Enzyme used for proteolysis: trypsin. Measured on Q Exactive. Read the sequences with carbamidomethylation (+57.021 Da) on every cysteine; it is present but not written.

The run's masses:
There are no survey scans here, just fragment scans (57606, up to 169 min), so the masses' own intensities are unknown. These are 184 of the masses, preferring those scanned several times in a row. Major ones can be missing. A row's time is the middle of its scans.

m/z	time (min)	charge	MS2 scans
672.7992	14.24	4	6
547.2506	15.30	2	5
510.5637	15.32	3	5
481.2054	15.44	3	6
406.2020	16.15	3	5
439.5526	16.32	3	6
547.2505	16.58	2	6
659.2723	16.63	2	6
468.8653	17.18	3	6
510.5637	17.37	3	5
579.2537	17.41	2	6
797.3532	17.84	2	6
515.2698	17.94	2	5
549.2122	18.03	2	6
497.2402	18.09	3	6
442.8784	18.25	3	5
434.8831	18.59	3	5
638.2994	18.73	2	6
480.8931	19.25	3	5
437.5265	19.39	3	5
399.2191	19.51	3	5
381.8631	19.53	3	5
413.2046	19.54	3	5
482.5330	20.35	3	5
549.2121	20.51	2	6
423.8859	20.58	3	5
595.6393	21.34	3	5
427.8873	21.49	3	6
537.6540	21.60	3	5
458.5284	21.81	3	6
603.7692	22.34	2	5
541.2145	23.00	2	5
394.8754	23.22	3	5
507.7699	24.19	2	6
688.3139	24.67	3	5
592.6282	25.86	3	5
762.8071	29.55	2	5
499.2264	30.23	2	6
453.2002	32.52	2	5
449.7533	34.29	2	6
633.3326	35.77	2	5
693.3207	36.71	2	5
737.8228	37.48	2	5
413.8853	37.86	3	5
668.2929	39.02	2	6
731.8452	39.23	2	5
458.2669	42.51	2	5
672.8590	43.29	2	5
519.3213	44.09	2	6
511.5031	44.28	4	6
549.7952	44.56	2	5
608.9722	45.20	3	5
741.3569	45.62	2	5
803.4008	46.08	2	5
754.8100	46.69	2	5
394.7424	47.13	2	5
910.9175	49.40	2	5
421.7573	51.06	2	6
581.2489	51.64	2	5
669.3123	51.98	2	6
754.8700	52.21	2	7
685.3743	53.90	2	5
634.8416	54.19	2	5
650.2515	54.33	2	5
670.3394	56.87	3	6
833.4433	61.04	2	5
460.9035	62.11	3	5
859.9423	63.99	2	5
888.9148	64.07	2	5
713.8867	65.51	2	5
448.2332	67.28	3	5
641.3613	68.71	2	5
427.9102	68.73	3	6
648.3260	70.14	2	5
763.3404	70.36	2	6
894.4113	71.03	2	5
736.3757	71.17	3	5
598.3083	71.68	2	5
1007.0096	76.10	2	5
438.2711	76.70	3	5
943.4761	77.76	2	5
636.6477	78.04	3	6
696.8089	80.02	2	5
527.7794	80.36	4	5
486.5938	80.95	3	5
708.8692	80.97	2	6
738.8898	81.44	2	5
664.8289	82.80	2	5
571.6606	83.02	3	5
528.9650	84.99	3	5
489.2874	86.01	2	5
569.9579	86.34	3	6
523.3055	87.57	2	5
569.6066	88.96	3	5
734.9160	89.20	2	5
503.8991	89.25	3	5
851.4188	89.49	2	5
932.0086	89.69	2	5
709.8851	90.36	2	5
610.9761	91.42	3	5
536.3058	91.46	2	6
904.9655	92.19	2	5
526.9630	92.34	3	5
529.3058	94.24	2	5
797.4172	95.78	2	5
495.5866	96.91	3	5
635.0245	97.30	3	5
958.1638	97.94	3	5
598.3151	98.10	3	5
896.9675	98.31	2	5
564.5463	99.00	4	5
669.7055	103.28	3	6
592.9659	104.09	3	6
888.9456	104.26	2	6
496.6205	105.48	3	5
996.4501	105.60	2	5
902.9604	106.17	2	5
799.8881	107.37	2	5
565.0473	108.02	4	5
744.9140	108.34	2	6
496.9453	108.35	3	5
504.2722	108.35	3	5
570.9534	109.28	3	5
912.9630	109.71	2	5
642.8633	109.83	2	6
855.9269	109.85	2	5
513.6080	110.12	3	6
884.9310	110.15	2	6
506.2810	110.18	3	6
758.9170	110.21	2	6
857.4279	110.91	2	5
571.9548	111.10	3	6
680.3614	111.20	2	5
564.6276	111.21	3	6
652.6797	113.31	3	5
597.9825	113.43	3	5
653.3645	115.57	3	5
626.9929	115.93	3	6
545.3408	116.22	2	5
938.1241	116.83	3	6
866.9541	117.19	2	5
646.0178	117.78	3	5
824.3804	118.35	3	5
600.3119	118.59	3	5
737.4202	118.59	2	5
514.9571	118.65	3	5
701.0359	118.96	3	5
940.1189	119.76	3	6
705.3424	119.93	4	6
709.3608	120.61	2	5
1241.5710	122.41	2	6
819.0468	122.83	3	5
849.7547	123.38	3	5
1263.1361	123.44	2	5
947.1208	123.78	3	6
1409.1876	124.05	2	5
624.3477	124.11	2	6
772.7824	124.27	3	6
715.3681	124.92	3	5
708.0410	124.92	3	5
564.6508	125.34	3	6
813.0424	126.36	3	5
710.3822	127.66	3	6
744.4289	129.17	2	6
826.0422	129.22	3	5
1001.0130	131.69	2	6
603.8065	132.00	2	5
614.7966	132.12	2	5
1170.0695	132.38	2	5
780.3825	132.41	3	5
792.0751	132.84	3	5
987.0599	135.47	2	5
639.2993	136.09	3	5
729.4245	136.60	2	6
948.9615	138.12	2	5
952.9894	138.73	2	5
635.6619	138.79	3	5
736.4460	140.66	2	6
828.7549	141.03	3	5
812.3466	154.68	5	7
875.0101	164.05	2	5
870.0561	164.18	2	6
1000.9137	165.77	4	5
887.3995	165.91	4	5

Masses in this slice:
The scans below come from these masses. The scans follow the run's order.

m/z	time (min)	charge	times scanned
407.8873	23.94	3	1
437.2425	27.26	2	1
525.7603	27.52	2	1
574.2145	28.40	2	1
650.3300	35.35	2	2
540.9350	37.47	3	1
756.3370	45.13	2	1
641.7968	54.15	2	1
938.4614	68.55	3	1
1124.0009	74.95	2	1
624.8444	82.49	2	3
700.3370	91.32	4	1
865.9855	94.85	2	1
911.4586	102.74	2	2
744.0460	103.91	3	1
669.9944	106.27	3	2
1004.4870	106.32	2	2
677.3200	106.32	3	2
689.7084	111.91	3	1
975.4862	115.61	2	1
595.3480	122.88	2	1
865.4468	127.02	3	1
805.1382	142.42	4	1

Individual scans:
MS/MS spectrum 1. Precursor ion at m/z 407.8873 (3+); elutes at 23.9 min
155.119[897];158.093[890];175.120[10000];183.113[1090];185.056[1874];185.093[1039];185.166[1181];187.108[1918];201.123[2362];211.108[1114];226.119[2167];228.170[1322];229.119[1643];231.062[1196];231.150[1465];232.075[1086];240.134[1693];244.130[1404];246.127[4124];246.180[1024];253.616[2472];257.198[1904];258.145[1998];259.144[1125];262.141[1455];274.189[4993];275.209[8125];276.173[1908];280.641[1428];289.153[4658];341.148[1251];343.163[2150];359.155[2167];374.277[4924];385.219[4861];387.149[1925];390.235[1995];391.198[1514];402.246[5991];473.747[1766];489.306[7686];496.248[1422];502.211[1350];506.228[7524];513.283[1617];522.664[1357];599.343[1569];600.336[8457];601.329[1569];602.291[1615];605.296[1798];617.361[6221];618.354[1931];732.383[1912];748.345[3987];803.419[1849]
Match: FKDDVQDVKK
Conf.: 98%
Labelled peaks: y5-NH3 (600.336); y2 (275.209); y4 (489.306); b4 (506.228); y5 (617.361); y3 (374.277); b4^2 (253.616); int KDD (359.155); int DVQ (343.163); b2 (276.173); y2-H2O (257.198); b5 (605.296); y8^2 (473.747); b3 (391.198); b2-NH3 (259.144)

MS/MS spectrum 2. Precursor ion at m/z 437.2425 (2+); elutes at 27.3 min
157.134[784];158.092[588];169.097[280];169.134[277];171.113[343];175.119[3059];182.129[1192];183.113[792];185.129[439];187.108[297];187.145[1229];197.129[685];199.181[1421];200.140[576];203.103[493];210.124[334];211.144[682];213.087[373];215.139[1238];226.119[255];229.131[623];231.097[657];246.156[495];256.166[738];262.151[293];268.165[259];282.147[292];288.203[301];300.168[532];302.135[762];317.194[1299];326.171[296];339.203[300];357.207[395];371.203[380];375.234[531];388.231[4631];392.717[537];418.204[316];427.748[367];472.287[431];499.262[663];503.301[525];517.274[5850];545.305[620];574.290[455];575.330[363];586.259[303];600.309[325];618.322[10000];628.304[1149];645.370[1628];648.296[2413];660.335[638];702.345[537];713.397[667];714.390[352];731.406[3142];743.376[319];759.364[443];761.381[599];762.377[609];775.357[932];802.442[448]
Match: AALTEAAAR
Conf.: 99%
Labelled peaks: y6 (618.322); y5 (517.274); y4 (388.231); y7 (731.406); y1 (175.119); y3 (317.194); int LT (215.139); int LT-CO (187.145); int AL-CO (157.134); int TEA (302.135); b3 (256.166); int LT-H2O (197.129); y7-H2O (713.397); y5-H2O (499.262); int TE (231.097); y2-NH3 (229.131); y1-NH3 (158.092); y8-H2O^2 (392.717); y3-NH3 (300.168); y2 (246.156); int TE-CO (203.103); y8 (802.442); int AL (185.129); y4-NH3 (371.203); int TE-H2O (213.087); y6-H2O (600.309); b4-H2O (339.203)

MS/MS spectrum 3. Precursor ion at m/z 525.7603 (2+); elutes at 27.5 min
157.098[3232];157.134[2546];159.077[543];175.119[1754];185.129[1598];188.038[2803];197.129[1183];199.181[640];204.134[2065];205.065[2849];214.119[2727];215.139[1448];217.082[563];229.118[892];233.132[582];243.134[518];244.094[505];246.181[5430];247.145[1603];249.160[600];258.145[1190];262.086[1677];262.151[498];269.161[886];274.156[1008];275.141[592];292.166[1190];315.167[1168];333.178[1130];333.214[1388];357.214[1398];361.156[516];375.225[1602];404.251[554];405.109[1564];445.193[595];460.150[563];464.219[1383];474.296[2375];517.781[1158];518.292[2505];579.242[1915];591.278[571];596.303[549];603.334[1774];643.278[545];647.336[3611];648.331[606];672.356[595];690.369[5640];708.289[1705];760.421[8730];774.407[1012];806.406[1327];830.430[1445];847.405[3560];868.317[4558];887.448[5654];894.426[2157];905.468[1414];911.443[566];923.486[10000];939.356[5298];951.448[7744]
Match: VGGM[Oxidation]SEVEVK
Conf.: 99%
Labelled peaks: y9 (951.448); y9-CH4SO (887.448); y6 (690.369); y2 (246.181); b2 (157.098); b3 (214.119); y4 (474.296); y8 (894.426); y5 (603.334); int GGM[Oxidation] (262.086); y3 (375.225); y8-CH4SO (830.430); y3-H2O (357.214); y6-H2O (672.356); int SEVE (445.193); b4 (361.156)

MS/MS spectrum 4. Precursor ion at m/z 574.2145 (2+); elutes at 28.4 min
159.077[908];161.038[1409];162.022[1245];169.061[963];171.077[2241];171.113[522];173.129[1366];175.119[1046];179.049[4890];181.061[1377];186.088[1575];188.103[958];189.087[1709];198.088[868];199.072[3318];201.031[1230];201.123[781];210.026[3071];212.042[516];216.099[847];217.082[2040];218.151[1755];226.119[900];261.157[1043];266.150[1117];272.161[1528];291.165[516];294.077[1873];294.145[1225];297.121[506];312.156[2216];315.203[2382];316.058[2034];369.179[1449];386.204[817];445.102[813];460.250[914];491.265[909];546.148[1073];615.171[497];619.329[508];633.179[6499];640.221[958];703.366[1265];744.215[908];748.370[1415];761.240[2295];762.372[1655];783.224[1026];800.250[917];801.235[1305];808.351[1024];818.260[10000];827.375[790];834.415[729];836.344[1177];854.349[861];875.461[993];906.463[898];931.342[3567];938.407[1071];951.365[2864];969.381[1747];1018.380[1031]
Match: ESLGQSTEDC + a sodium ion in place of a proton (+21.982 Da) (site open)
Conf.: 90%
Labelled peaks: y7 (818.260); y5 (633.179); y1 (179.049); y8 (931.342); b2-H2O (199.072); b9-H2O (951.365); y6 (761.240); b3-H2O (312.156); b2 (217.082); y2 (294.077); b9 (969.381); a2 (189.087); int GQ (186.088); b4-H2O (369.179); y1-H2O (161.038); int SL-CO (173.129); y7-NH3 (801.235); b8-H2O (836.344); y4 (546.148); y9 (1018.380); int QS-CO (188.103); y7-H2O (800.250); y6-NH3 (744.215); int QS-H2O (198.088); b8 (854.349); int QS (216.099); int SLGQ (386.204); y3 (445.102); int SL (201.123); int LG (171.113); y5-H2O (615.171)

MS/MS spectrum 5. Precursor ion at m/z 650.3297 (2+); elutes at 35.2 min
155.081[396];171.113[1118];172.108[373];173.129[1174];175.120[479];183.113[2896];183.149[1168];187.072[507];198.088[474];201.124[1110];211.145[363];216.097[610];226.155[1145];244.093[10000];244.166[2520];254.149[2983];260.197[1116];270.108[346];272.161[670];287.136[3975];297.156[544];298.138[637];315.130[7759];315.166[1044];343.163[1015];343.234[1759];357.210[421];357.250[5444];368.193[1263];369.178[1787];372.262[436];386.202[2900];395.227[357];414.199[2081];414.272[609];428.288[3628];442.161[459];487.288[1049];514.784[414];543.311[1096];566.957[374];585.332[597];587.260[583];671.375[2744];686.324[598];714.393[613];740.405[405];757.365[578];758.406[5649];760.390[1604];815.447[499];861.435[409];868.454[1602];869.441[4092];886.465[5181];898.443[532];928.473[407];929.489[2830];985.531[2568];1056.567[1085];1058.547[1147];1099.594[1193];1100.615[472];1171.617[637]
Match: AGDAVQSGADAPIK
Conf.: 99%
Labelled peaks: b3 (244.093); b4 (315.130); y8 (758.406); y3 (357.250); y9 (886.465); y9-NH3 (869.441); a4 (287.136); y4 (428.288); a5 (386.202); y7 (671.375); y10 (985.531); b5 (414.199); y9-H2O (868.454); int PI-CO (183.149); int AV (171.113); y2 (260.197); y5 (543.311); y11 (1056.567); int VQS (315.166); int GDAV (343.163); a3 (216.097); int VQS-H2O (297.156); int DA (187.072); int PI (211.145)

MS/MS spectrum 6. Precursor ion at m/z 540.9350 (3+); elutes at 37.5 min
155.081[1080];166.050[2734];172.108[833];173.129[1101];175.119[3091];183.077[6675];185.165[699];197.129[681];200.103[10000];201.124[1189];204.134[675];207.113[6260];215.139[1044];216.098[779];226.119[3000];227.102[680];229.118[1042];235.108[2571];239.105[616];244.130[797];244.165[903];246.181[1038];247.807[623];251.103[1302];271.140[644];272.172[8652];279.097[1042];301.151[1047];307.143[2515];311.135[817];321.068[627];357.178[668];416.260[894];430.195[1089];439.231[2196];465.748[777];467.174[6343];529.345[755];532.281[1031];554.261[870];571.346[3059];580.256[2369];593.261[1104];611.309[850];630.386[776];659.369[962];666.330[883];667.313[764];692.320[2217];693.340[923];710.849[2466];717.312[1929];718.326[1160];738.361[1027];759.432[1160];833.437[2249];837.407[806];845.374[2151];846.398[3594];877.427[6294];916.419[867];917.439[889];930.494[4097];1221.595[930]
Match: AQAQTDKPSLICCK via the M+1 peak
Conf.: 99%
Labelled peaks: b2 (200.103); b2-NH3 (183.077); y3 (467.174); y7 (877.427); y2 (307.143); y12^2 (710.849); y4 (580.256); int AQT (301.151); y10 (1221.595); y5 (693.340); y11-H2O^2 (666.330); a2 (172.108); b3 (271.140)

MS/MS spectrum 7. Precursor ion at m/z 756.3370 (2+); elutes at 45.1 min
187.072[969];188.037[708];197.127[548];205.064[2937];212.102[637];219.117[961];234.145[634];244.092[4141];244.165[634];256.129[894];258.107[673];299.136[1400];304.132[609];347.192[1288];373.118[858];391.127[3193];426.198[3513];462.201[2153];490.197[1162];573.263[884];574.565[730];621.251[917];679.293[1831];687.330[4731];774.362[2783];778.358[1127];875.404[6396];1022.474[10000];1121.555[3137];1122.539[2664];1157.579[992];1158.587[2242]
Match: GEGM[Oxidation]VFTSPNEAEK
Conf.: 99%
Labelled peaks: y9 (1022.474); y8 (875.404); y6 (687.330); b3 (244.092); b5-CH4SO (426.198); b4 (391.127); y10 (1121.555); int GM[Oxidation] (205.064); y7 (774.362); a5 (462.201); int SPN (299.136); y3 (347.192); b5 (490.197); b2 (187.072); b6-CH4SO (573.263); b4-H2O (373.118); int PN (212.102); int GM[Oxidation]V (304.132)

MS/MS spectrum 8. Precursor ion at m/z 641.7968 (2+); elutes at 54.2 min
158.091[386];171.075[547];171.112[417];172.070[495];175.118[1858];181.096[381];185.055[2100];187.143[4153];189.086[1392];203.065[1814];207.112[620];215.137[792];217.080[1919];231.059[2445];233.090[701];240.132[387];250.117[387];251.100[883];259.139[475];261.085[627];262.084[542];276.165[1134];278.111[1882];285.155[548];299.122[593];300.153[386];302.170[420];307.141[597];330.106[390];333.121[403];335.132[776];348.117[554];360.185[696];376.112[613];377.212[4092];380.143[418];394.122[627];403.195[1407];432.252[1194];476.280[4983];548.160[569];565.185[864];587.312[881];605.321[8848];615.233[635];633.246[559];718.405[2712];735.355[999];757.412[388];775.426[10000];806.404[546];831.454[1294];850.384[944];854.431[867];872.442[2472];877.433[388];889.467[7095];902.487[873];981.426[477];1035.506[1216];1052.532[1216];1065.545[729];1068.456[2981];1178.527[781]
Match: DDYNGLEVTTR
Conf.: 99%
Labelled peaks: y7 (775.426); y5 (605.321); y8 (889.467); y4 (476.280); y3 (377.212); y6 (718.405); y8-NH3 (872.442); b2 (231.059); int YN (278.111); y1 (175.118); a2 (203.065); y9-NH3 (1035.506); y9 (1052.532); y2 (276.165); y5-H2O (587.312); b5 (565.185); int YNG (335.132); y3-NH3 (360.185); b3 (394.122); b3-H2O (376.112); b5-NH3 (548.160); int NGL (285.155); int NG (172.070); y2-NH3 (259.139); int VTT (302.170); int GL (171.112); y7-H2O (757.412); int YN-CO (250.117); y1-NH3 (158.091); int GLE (300.153)

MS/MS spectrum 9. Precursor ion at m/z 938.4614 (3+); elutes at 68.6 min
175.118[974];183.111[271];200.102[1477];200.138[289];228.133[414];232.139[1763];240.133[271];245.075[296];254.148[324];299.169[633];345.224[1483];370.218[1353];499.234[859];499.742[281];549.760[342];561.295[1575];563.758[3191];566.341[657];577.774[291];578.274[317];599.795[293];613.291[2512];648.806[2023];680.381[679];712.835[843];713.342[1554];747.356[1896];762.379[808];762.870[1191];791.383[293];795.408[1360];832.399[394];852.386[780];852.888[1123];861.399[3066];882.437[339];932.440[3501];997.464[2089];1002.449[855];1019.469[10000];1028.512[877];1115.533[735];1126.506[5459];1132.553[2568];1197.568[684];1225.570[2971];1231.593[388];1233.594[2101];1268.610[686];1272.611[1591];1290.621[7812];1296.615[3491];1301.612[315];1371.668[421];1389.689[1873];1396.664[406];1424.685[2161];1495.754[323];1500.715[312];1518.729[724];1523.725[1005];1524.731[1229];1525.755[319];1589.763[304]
Match: AAARPVNDSDEVAQVGTISANGESEIGR
Conf.: 99%
Labelled peaks: y10 (1019.469); y13 (1290.621); b11 (1126.506); y9 (932.440); b13 (1296.615); b11^2 (563.758); y8 (861.399); b12 (1225.570); y11 (1132.553); b12^2 (613.291); b14 (1424.685); y12 (1233.594); b10 (997.464); b13^2 (648.806); y7 (747.356); y14 (1389.689); y2 (232.139); y13-H2O (1272.611); y5 (561.295); y3 (345.224); int AQ (200.102); b8 (795.408); b4 (370.218); b15 13C (1524.731); b15 (1523.725); y1 (175.118); b10^2 (499.234); y10-NH3 (1002.449); b14^2 (712.835); b15^2 (762.379); y11-NH3 (1115.533); a13 (1268.610); b7 (680.381); b6 (566.341); int VAQ (299.169); y27^2 (1371.668); int QV (228.133); b17-H2O^2 (832.399); b9 (882.437); y15-NH3 (1500.715); int DE (245.075); int QV-CO (200.138)

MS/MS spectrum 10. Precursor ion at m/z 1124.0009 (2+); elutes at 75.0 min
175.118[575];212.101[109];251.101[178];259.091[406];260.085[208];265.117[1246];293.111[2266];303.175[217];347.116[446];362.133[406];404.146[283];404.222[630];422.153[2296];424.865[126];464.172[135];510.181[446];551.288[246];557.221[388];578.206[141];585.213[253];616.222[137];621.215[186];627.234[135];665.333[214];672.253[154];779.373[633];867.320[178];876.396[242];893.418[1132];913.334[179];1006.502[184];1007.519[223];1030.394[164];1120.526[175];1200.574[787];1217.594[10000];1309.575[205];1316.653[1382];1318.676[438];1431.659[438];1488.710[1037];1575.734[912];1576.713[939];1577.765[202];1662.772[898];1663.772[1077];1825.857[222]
Match: YEEYSSGDVPNLNNNFTQR
Conf.: 99%
Labelled peaks: y10 (1217.594); b3 (422.153); b2 (293.111); y11 (1316.653); a2 (265.117); y7 (893.418); y15 13C (1663.772); y13 (1488.710); y14 (1575.734); y15 (1662.772); y10-NH3 (1200.574); y6 (779.373); y3 (404.222); y1 (175.118); int SSGD (347.116); int EE (259.091); a4 (557.221); b3-H2O (404.146); b4 (585.213); y4 (551.288); y7-NH3 (876.396); y2 (303.175); y5 (665.333); int SGD (260.085); y8 (1006.502); int YS (251.101); b9 (1030.394); b5 (672.253); int PN (212.101)

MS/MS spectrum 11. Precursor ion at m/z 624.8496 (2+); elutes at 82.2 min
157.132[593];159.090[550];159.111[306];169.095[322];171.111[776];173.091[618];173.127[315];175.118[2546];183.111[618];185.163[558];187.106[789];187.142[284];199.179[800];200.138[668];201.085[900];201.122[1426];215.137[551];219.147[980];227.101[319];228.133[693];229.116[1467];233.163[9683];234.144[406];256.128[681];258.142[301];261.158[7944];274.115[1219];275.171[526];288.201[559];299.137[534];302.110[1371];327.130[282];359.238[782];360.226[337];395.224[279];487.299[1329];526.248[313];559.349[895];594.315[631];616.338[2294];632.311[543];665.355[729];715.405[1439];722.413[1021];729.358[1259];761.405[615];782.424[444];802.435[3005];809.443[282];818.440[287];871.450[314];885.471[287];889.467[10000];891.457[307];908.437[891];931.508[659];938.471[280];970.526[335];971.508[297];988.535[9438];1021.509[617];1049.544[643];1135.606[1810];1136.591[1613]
Match: IFVSSVEQAIR
Conf.: 99%
Labelled peaks: y8 (889.467); a2 (233.163); y9 (988.535); b2 (261.158); y7 (802.435); y1 (175.118); y5 (616.338); y10 (1135.606); int VE (229.116); y6 (715.405); int VE-CO (201.122); y4 (487.299); int VS (187.106); y3 (359.238); y2 (288.201); b3 (360.226); y9-H2O (970.526); int VS-H2O (169.095); y8-H2O (871.450); int VS-CO (159.111); y9-NH3 (971.508)

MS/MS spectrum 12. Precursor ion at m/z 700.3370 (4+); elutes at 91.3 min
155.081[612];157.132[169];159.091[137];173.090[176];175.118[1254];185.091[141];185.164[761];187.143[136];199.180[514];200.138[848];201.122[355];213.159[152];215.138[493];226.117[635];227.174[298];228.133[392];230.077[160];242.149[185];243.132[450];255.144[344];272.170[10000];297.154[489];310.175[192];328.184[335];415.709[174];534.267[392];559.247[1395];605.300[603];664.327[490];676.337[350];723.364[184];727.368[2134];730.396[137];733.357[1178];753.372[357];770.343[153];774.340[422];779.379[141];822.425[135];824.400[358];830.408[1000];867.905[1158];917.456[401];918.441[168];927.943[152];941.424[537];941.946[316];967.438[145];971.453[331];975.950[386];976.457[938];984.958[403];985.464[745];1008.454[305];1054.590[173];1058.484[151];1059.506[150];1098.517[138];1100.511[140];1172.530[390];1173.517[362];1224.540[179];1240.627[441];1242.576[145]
Match: NLLDRDPPFTAHQNDFSPGAAFDPR
Conf.: 99%
Labelled peaks: y2 (272.170); b6 (727.368); int PGAAFD (559.247); y1 (175.118); y7 (733.357); b15^2 (867.905); y8 (830.408); a2 (200.138); b17^2 13C (985.464); int PGA (226.117); int PG (155.081); y5 (605.300); int LL-CO (199.180); int PGAA (297.154); b11 (1240.627); b17^2 (984.958); y4 (534.267); b2 (228.133); b17-H2O^2 (975.950); b13^2 (753.372); y6 (676.337); y2-NH3 (255.144); int LL (227.174); int TA (173.090); y8^2 (415.709); int ND (230.077); int SP (185.091)

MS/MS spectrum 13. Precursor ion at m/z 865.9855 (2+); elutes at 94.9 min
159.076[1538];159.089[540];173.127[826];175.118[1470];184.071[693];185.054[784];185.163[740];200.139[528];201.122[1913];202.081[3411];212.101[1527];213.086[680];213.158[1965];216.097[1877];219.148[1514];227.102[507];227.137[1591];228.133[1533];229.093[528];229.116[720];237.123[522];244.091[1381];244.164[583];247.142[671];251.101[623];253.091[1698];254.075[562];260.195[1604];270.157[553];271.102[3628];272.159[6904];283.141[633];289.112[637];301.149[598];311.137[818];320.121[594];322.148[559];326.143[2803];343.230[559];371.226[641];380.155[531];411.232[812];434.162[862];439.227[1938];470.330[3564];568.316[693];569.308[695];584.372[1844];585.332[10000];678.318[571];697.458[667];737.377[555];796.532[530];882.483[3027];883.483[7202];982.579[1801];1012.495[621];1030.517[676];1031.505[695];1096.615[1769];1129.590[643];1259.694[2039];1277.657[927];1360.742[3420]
Match: SALVTYNGEVINPILK
Conf.: 99%
Labelled peaks: b3 (272.159); y4 (470.330); y12 (1360.742); y11 (1259.694); y5 (584.372); y9 (982.579); y10 (1096.615); y2 (260.195); b2 (159.076); y6 (697.458); b11-H2O (1129.590); b4 (371.226); a3 (244.164); a4 (343.230); y7 (796.532)

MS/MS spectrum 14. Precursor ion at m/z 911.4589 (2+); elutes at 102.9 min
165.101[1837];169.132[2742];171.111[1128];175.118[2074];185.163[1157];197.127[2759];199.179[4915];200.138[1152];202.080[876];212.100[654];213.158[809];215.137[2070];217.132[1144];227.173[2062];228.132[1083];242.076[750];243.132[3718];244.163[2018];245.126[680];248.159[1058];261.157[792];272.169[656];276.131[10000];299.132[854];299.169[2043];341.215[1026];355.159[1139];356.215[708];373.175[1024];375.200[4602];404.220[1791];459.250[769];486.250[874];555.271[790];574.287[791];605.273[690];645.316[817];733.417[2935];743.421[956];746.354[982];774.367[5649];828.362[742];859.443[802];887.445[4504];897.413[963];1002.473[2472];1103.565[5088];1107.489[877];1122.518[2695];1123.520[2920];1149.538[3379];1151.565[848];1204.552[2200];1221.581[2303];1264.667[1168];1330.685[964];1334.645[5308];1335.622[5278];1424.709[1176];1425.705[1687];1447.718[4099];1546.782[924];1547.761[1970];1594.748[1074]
Match: FQVLGQFDLPSADASAR
Conf.: 99%
Labelled peaks: b2 (276.131); y8 (774.367); y13 (1334.645); b3 (375.200); y9 (887.445); y14 (1447.718); y11 (1149.538); y10 (1002.473); y1 (175.118); int LGQ (299.169); y4 (404.220); int QVL (341.215); y15 (1546.782)

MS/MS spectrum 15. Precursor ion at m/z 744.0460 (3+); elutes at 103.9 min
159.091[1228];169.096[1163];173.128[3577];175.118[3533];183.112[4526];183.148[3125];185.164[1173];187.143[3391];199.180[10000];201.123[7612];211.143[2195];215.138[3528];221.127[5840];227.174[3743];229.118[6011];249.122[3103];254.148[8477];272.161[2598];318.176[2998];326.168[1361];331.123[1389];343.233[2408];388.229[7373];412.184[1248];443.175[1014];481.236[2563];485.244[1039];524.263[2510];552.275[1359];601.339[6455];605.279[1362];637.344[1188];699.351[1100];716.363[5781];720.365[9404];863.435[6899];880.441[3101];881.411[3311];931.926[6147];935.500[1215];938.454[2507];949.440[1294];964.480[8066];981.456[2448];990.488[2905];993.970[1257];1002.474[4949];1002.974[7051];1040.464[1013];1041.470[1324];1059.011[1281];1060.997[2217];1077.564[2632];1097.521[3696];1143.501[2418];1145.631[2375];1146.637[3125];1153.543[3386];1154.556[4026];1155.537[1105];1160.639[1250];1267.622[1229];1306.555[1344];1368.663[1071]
Match: LIEDDRTFYLTFDNVGVGR
Conf.: 99%
Labelled peaks: a2 (199.180); y9 (964.480); y4 (388.229); y17^2 13C (1002.974); y8 (863.435); y6 (601.339); y7 (716.363); y17^2 (1002.474); b9 13C (1154.556); b2 (227.174); y1 (175.118); b9 (1153.543); y15^2 (880.441); b8 (990.488); y10 (1077.564); y18^2 (1059.011); y17-NH3^2 (993.970); int TFY (412.184)

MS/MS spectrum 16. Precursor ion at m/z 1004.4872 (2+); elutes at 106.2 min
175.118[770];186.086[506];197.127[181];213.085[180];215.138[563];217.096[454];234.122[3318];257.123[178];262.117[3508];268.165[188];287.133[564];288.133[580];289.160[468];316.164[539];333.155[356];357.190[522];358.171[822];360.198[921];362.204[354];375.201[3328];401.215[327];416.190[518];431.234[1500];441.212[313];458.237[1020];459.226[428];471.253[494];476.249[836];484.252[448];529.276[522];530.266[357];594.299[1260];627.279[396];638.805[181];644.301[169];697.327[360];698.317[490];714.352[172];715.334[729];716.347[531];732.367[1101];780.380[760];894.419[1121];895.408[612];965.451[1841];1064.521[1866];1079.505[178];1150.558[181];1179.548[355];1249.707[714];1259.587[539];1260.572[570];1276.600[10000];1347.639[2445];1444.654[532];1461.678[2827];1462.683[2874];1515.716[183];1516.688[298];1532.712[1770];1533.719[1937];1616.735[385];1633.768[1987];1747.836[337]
Match: NFLTANAPDVANWYAANR
Conf.: 99%
Labelled peaks: y11 (1276.600); b2 (262.117); b3 (375.201); a2 (234.122); y13 13C (1462.683); y13 (1461.678); y12 (1347.639); y15 (1633.768); y14 13C (1533.719); y9 (1064.521); y8 (965.451); y14 (1532.712); y4 (431.234); y5 (594.299); y7 (894.419); b7 (732.367); b4-H2O (458.237); y3 (360.198); b4 (476.249); b3-NH3 (358.171); y1 (175.118); y6 (780.380); b7-NH3 (715.334); int TAN (287.133); int LT (215.138); y13-NH3 (1444.654); b5-H2O (529.276); b3-H2O (357.190); int AN (186.086); y2 (289.160); b4-NH3 (459.226); y15-NH3 (1616.735); y10 (1179.548); int FLT (362.204); int LT-H2O (197.127); y11^2 (638.805); int PD (213.085); int ANA (257.123); b7-H2O (714.352); b6-NH3 (644.301)

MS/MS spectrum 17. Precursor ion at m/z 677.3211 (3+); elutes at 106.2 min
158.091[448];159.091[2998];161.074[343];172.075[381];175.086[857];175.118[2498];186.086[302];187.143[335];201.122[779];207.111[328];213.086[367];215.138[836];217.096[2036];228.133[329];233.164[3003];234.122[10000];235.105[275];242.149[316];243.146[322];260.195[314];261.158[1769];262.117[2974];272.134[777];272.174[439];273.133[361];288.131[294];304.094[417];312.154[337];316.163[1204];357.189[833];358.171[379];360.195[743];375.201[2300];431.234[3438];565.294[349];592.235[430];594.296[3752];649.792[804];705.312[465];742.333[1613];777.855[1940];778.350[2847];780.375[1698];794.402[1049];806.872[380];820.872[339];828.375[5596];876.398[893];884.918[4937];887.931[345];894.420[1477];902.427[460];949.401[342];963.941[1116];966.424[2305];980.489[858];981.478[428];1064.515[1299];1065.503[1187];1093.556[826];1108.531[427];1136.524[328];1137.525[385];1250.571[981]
Against scan 16, this peptide measures about 21.98 Da heavier. Recurring here: scan 16's b3, y1, y3, y4, y5, y6, y7 and y9. Shifted by that mass, divided by the ion's charge: scan 16's y11^2 to 649.792.
Match: NFLTANAPDVANWYAANR with a sodium ion in place of a proton (+21.982 Da) (unlocalised)
Conf.: 90%
Labelled peaks: a2 (234.122); y15^2 (828.375); y16^2 (884.918); y5 (594.296); y4 (431.234); int FL-CO (233.164); immonium W (159.091); b2 (262.117); y14^2 13C (778.350); y1 (175.118); b9 (966.424); b3 (375.201); y14^2 (777.855); int FL (261.158); y6 (780.375); y13^2 (742.333); y7 (894.420); y9 (1064.515); b12 (1250.571); y16-NH3^2 (876.398); int LT (215.138); b3-H2O (357.189); y11^2 (649.792); y2-NH3 (272.134); y3 (360.195); y1-NH3 (158.091); a11 (1108.531); b11 13C (1137.525); b3-NH3 (358.171); b9-NH3 (949.401); int LT-CO (187.143); b11 (1136.524); int YA-CO (207.111); int AN (186.086); int YA (235.105)

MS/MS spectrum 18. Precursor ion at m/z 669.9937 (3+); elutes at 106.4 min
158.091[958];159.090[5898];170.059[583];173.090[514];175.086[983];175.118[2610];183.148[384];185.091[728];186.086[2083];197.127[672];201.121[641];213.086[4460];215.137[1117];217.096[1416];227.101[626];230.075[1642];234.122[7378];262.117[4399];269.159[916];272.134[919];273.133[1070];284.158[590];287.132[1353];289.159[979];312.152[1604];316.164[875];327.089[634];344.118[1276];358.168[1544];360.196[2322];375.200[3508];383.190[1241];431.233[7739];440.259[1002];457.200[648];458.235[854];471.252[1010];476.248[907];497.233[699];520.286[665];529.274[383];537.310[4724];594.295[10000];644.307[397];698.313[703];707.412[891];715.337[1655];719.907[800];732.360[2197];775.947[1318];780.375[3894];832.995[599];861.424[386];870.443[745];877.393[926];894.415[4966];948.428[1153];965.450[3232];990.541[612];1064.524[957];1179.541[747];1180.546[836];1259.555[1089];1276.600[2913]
The same neutral mass as scan 16, in a different charge state and at about the same time. The peaks in common include scan 16's y4, y5, y6, y7, y8, y9, y10 and y11.
Match: NFLTANAPDVANWYAANR
Conf.: 99%
Labelled peaks: y5 (594.295); y4 (431.233); a2 (234.122); immonium W (159.090); y7 (894.415); int PD (213.086); b2 (262.117); y6 (780.375); b3 (375.200); y8 (965.450); y11 (1276.600); y1 (175.118); y3 (360.196); b7 (732.360); int AN (186.086); b7-NH3 (715.337); int PDV (312.152); int TANA (358.168); int TAN (287.132); int APDV (383.190); y8-NH3 (948.428); int LT (215.137); y2 (289.159); y1-NH3 (158.091); y9 (1064.524); y7-NH3 (877.393); y2-NH3 (272.134); b4 (476.248); b4-H2O (458.235); y10 13C (1180.546); y10 (1179.541); int PD-CO (185.091); int PDVAN (497.233); int LT-H2O (197.127); int TA (173.090); b5-H2O (529.274)

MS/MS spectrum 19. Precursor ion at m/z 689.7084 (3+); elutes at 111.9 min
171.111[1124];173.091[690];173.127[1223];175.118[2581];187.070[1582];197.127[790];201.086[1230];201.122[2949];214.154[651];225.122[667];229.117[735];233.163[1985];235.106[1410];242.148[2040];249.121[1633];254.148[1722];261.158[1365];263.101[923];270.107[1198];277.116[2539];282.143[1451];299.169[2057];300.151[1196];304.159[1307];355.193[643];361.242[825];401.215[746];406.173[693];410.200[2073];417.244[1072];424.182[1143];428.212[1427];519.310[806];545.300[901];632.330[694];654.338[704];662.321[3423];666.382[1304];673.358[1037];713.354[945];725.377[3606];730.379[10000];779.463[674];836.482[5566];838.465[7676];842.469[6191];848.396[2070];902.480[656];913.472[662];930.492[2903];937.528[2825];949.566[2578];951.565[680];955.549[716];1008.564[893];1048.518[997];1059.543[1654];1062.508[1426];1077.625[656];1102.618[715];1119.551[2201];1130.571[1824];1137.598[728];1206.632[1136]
Match: KPELDAALVAESIGQQLER
Conf.: 99%
Labelled peaks: y6 (730.379); b8 (838.465); b7 (725.377); y8 (930.492); b9 (937.528); y1 (175.118); int IGQ (299.169); y10 (1130.571); y9 (1059.543); y2 (304.159); int LDA (300.151); b12-H2O (1206.632); y3 (417.244); y5 (673.358); y6-NH3 (713.354); y4 (545.300); b10 (1008.564); b11 (1137.598); b6 (654.338); y8-NH3 (913.472); b3 (355.193)

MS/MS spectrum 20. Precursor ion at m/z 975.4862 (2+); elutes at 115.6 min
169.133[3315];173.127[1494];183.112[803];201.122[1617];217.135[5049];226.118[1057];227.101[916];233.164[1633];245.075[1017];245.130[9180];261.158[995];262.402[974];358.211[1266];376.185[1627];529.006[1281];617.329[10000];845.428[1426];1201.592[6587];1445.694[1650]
Match: IMLFDEPTSALDPEMIK
Conf.: 90%
Labelled peaks: y5 (617.329); b2 (245.130); y11 (1201.592); a2 (217.135); y13 (1445.694); int LF-CO (233.164); int LFD (376.185); y7 (845.428); b3 (358.211); int DE (245.075); int LF (261.158); int EP (227.101)

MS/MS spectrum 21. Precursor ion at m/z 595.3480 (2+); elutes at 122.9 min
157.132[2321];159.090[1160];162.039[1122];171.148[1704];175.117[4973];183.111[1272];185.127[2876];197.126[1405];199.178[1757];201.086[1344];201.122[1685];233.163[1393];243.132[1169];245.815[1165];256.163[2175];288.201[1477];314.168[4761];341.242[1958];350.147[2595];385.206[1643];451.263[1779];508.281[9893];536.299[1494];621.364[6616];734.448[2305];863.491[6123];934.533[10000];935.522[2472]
Match: AAIAELLGYLR
Conf.: 99%
Labelled peaks: y8 (934.533); y4 (508.281); y5 (621.364); y7 (863.491); y1 (175.117); int IAE (314.168); int AI (185.127); int AI-CO (157.132); y6 (734.448); b3 (256.163); y3 (451.263); int AIAE (385.206); y2 (288.201); int AE (201.086); int EL (243.132)

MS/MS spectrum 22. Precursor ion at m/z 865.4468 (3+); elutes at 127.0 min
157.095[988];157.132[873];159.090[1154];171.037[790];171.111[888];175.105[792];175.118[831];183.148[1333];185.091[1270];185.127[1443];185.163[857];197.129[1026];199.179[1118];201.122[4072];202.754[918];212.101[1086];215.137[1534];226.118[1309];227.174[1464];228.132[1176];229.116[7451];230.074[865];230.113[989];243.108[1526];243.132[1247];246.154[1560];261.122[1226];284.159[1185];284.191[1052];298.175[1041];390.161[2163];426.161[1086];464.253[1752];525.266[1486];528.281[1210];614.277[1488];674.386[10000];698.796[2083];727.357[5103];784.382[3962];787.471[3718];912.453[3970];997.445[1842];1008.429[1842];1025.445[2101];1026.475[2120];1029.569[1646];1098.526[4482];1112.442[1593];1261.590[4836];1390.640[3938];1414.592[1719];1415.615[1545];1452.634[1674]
Match: SPLSDNLGNQFYDLNQLPLSMVK via the M+1 peak
Conf.: 90%
Labelled peaks: y6 (674.386); b7 (727.357); b8 (784.382); y7 (787.471); b10 (1026.475); y4 (464.253); y9 (1029.569); b6 (614.277); b2 (185.091); int PLSMV (528.281); int FYD (426.161); b3 (298.175); a2 (157.095)

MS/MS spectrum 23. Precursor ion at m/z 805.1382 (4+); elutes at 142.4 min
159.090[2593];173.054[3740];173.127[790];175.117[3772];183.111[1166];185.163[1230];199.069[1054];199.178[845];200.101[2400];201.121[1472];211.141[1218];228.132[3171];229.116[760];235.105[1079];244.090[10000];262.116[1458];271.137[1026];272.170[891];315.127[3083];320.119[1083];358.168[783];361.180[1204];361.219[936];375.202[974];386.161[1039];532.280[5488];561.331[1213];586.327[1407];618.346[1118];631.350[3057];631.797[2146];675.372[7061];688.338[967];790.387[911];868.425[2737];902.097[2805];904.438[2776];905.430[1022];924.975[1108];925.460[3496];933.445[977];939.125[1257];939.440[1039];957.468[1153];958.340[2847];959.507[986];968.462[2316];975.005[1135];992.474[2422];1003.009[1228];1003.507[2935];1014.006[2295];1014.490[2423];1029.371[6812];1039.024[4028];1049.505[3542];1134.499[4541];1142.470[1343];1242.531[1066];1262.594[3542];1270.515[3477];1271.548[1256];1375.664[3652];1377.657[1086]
Match: DGAAAQYGSDAIAGVLNFVLKDDNDGGSLSVR plus a sodium ion in place of a proton (+21.982 Da), site not determined
Conf.: 90%
Labelled peaks: b3 (244.090); y7 (675.372); b11 (1029.371); y11 (1134.499); y1 (175.117); b2 (173.054); y13 (1375.664); y12 (1262.594); b14 (1270.515); int LN (228.132); b4 (315.127); b10 (958.340); y26^3 (902.097); y9 (904.438); y16^2 (868.425); int AQ (200.101); y28^3 (968.462); y12^2 (631.797); int SL (201.121); int NF (262.116); b12 (1142.470); y19^2 (1003.009); y5 (561.331); int NFV (361.180); int SL-H2O (183.111); y6 (618.346); y17^2 (924.975); a14 (1242.531); b5 (386.161); int AAQ (271.137); y13^2 (688.338); y3 (361.219); y8 (790.387); int SL-CO (173.127); a5 (358.168)

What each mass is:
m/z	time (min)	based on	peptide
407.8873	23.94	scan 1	FKDDVQDVKK
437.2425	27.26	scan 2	AALTEAAAR
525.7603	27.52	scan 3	VGGM[Oxidation]SEVEVK
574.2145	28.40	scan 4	ESLGQSTEDC with a sodium ion in place of a proton (+21.982 Da) (unlocalised)
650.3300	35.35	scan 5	AGDAVQSGADAPIK
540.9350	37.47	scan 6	AQAQTDKPSLICCK via the M+1 peak
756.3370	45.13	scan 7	GEGM[Oxidation]VFTSPNEAEK
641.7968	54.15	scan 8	DDYNGLEVTTR
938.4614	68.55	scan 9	AAARPVNDSDEVAQVGTISANGESEIGR
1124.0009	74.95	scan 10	YEEYSSGDVPNLNNNFTQR
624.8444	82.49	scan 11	IFVSSVEQAIR
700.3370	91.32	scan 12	NLLDRDPPFTAHQNDFSPGAAFDPR
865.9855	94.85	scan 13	SALVTYNGEVINPILK
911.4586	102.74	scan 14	FQVLGQFDLPSADASAR
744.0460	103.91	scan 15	LIEDDRTFYLTFDNVGVGR
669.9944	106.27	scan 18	NFLTANAPDVANWYAANR
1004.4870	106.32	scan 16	NFLTANAPDVANWYAANR
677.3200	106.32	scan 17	NFLTANAPDVANWYAANR with a sodium ion in place of a proton (+21.982 Da) (unlocalised)
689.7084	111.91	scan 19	KPELDAALVAESIGQQLER
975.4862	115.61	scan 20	IMLFDEPTSALDPEMIK
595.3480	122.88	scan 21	AAIAELLGYLR
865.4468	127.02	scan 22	SPLSDNLGNQFYDLNQLPLSMVK via the M+1 peak
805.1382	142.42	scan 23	DGAAAQYGSDAIAGVLNFVLKDDNDGGSLSVR, carrying a sodium ion in place of a proton (+21.982 Da) at an undetermined site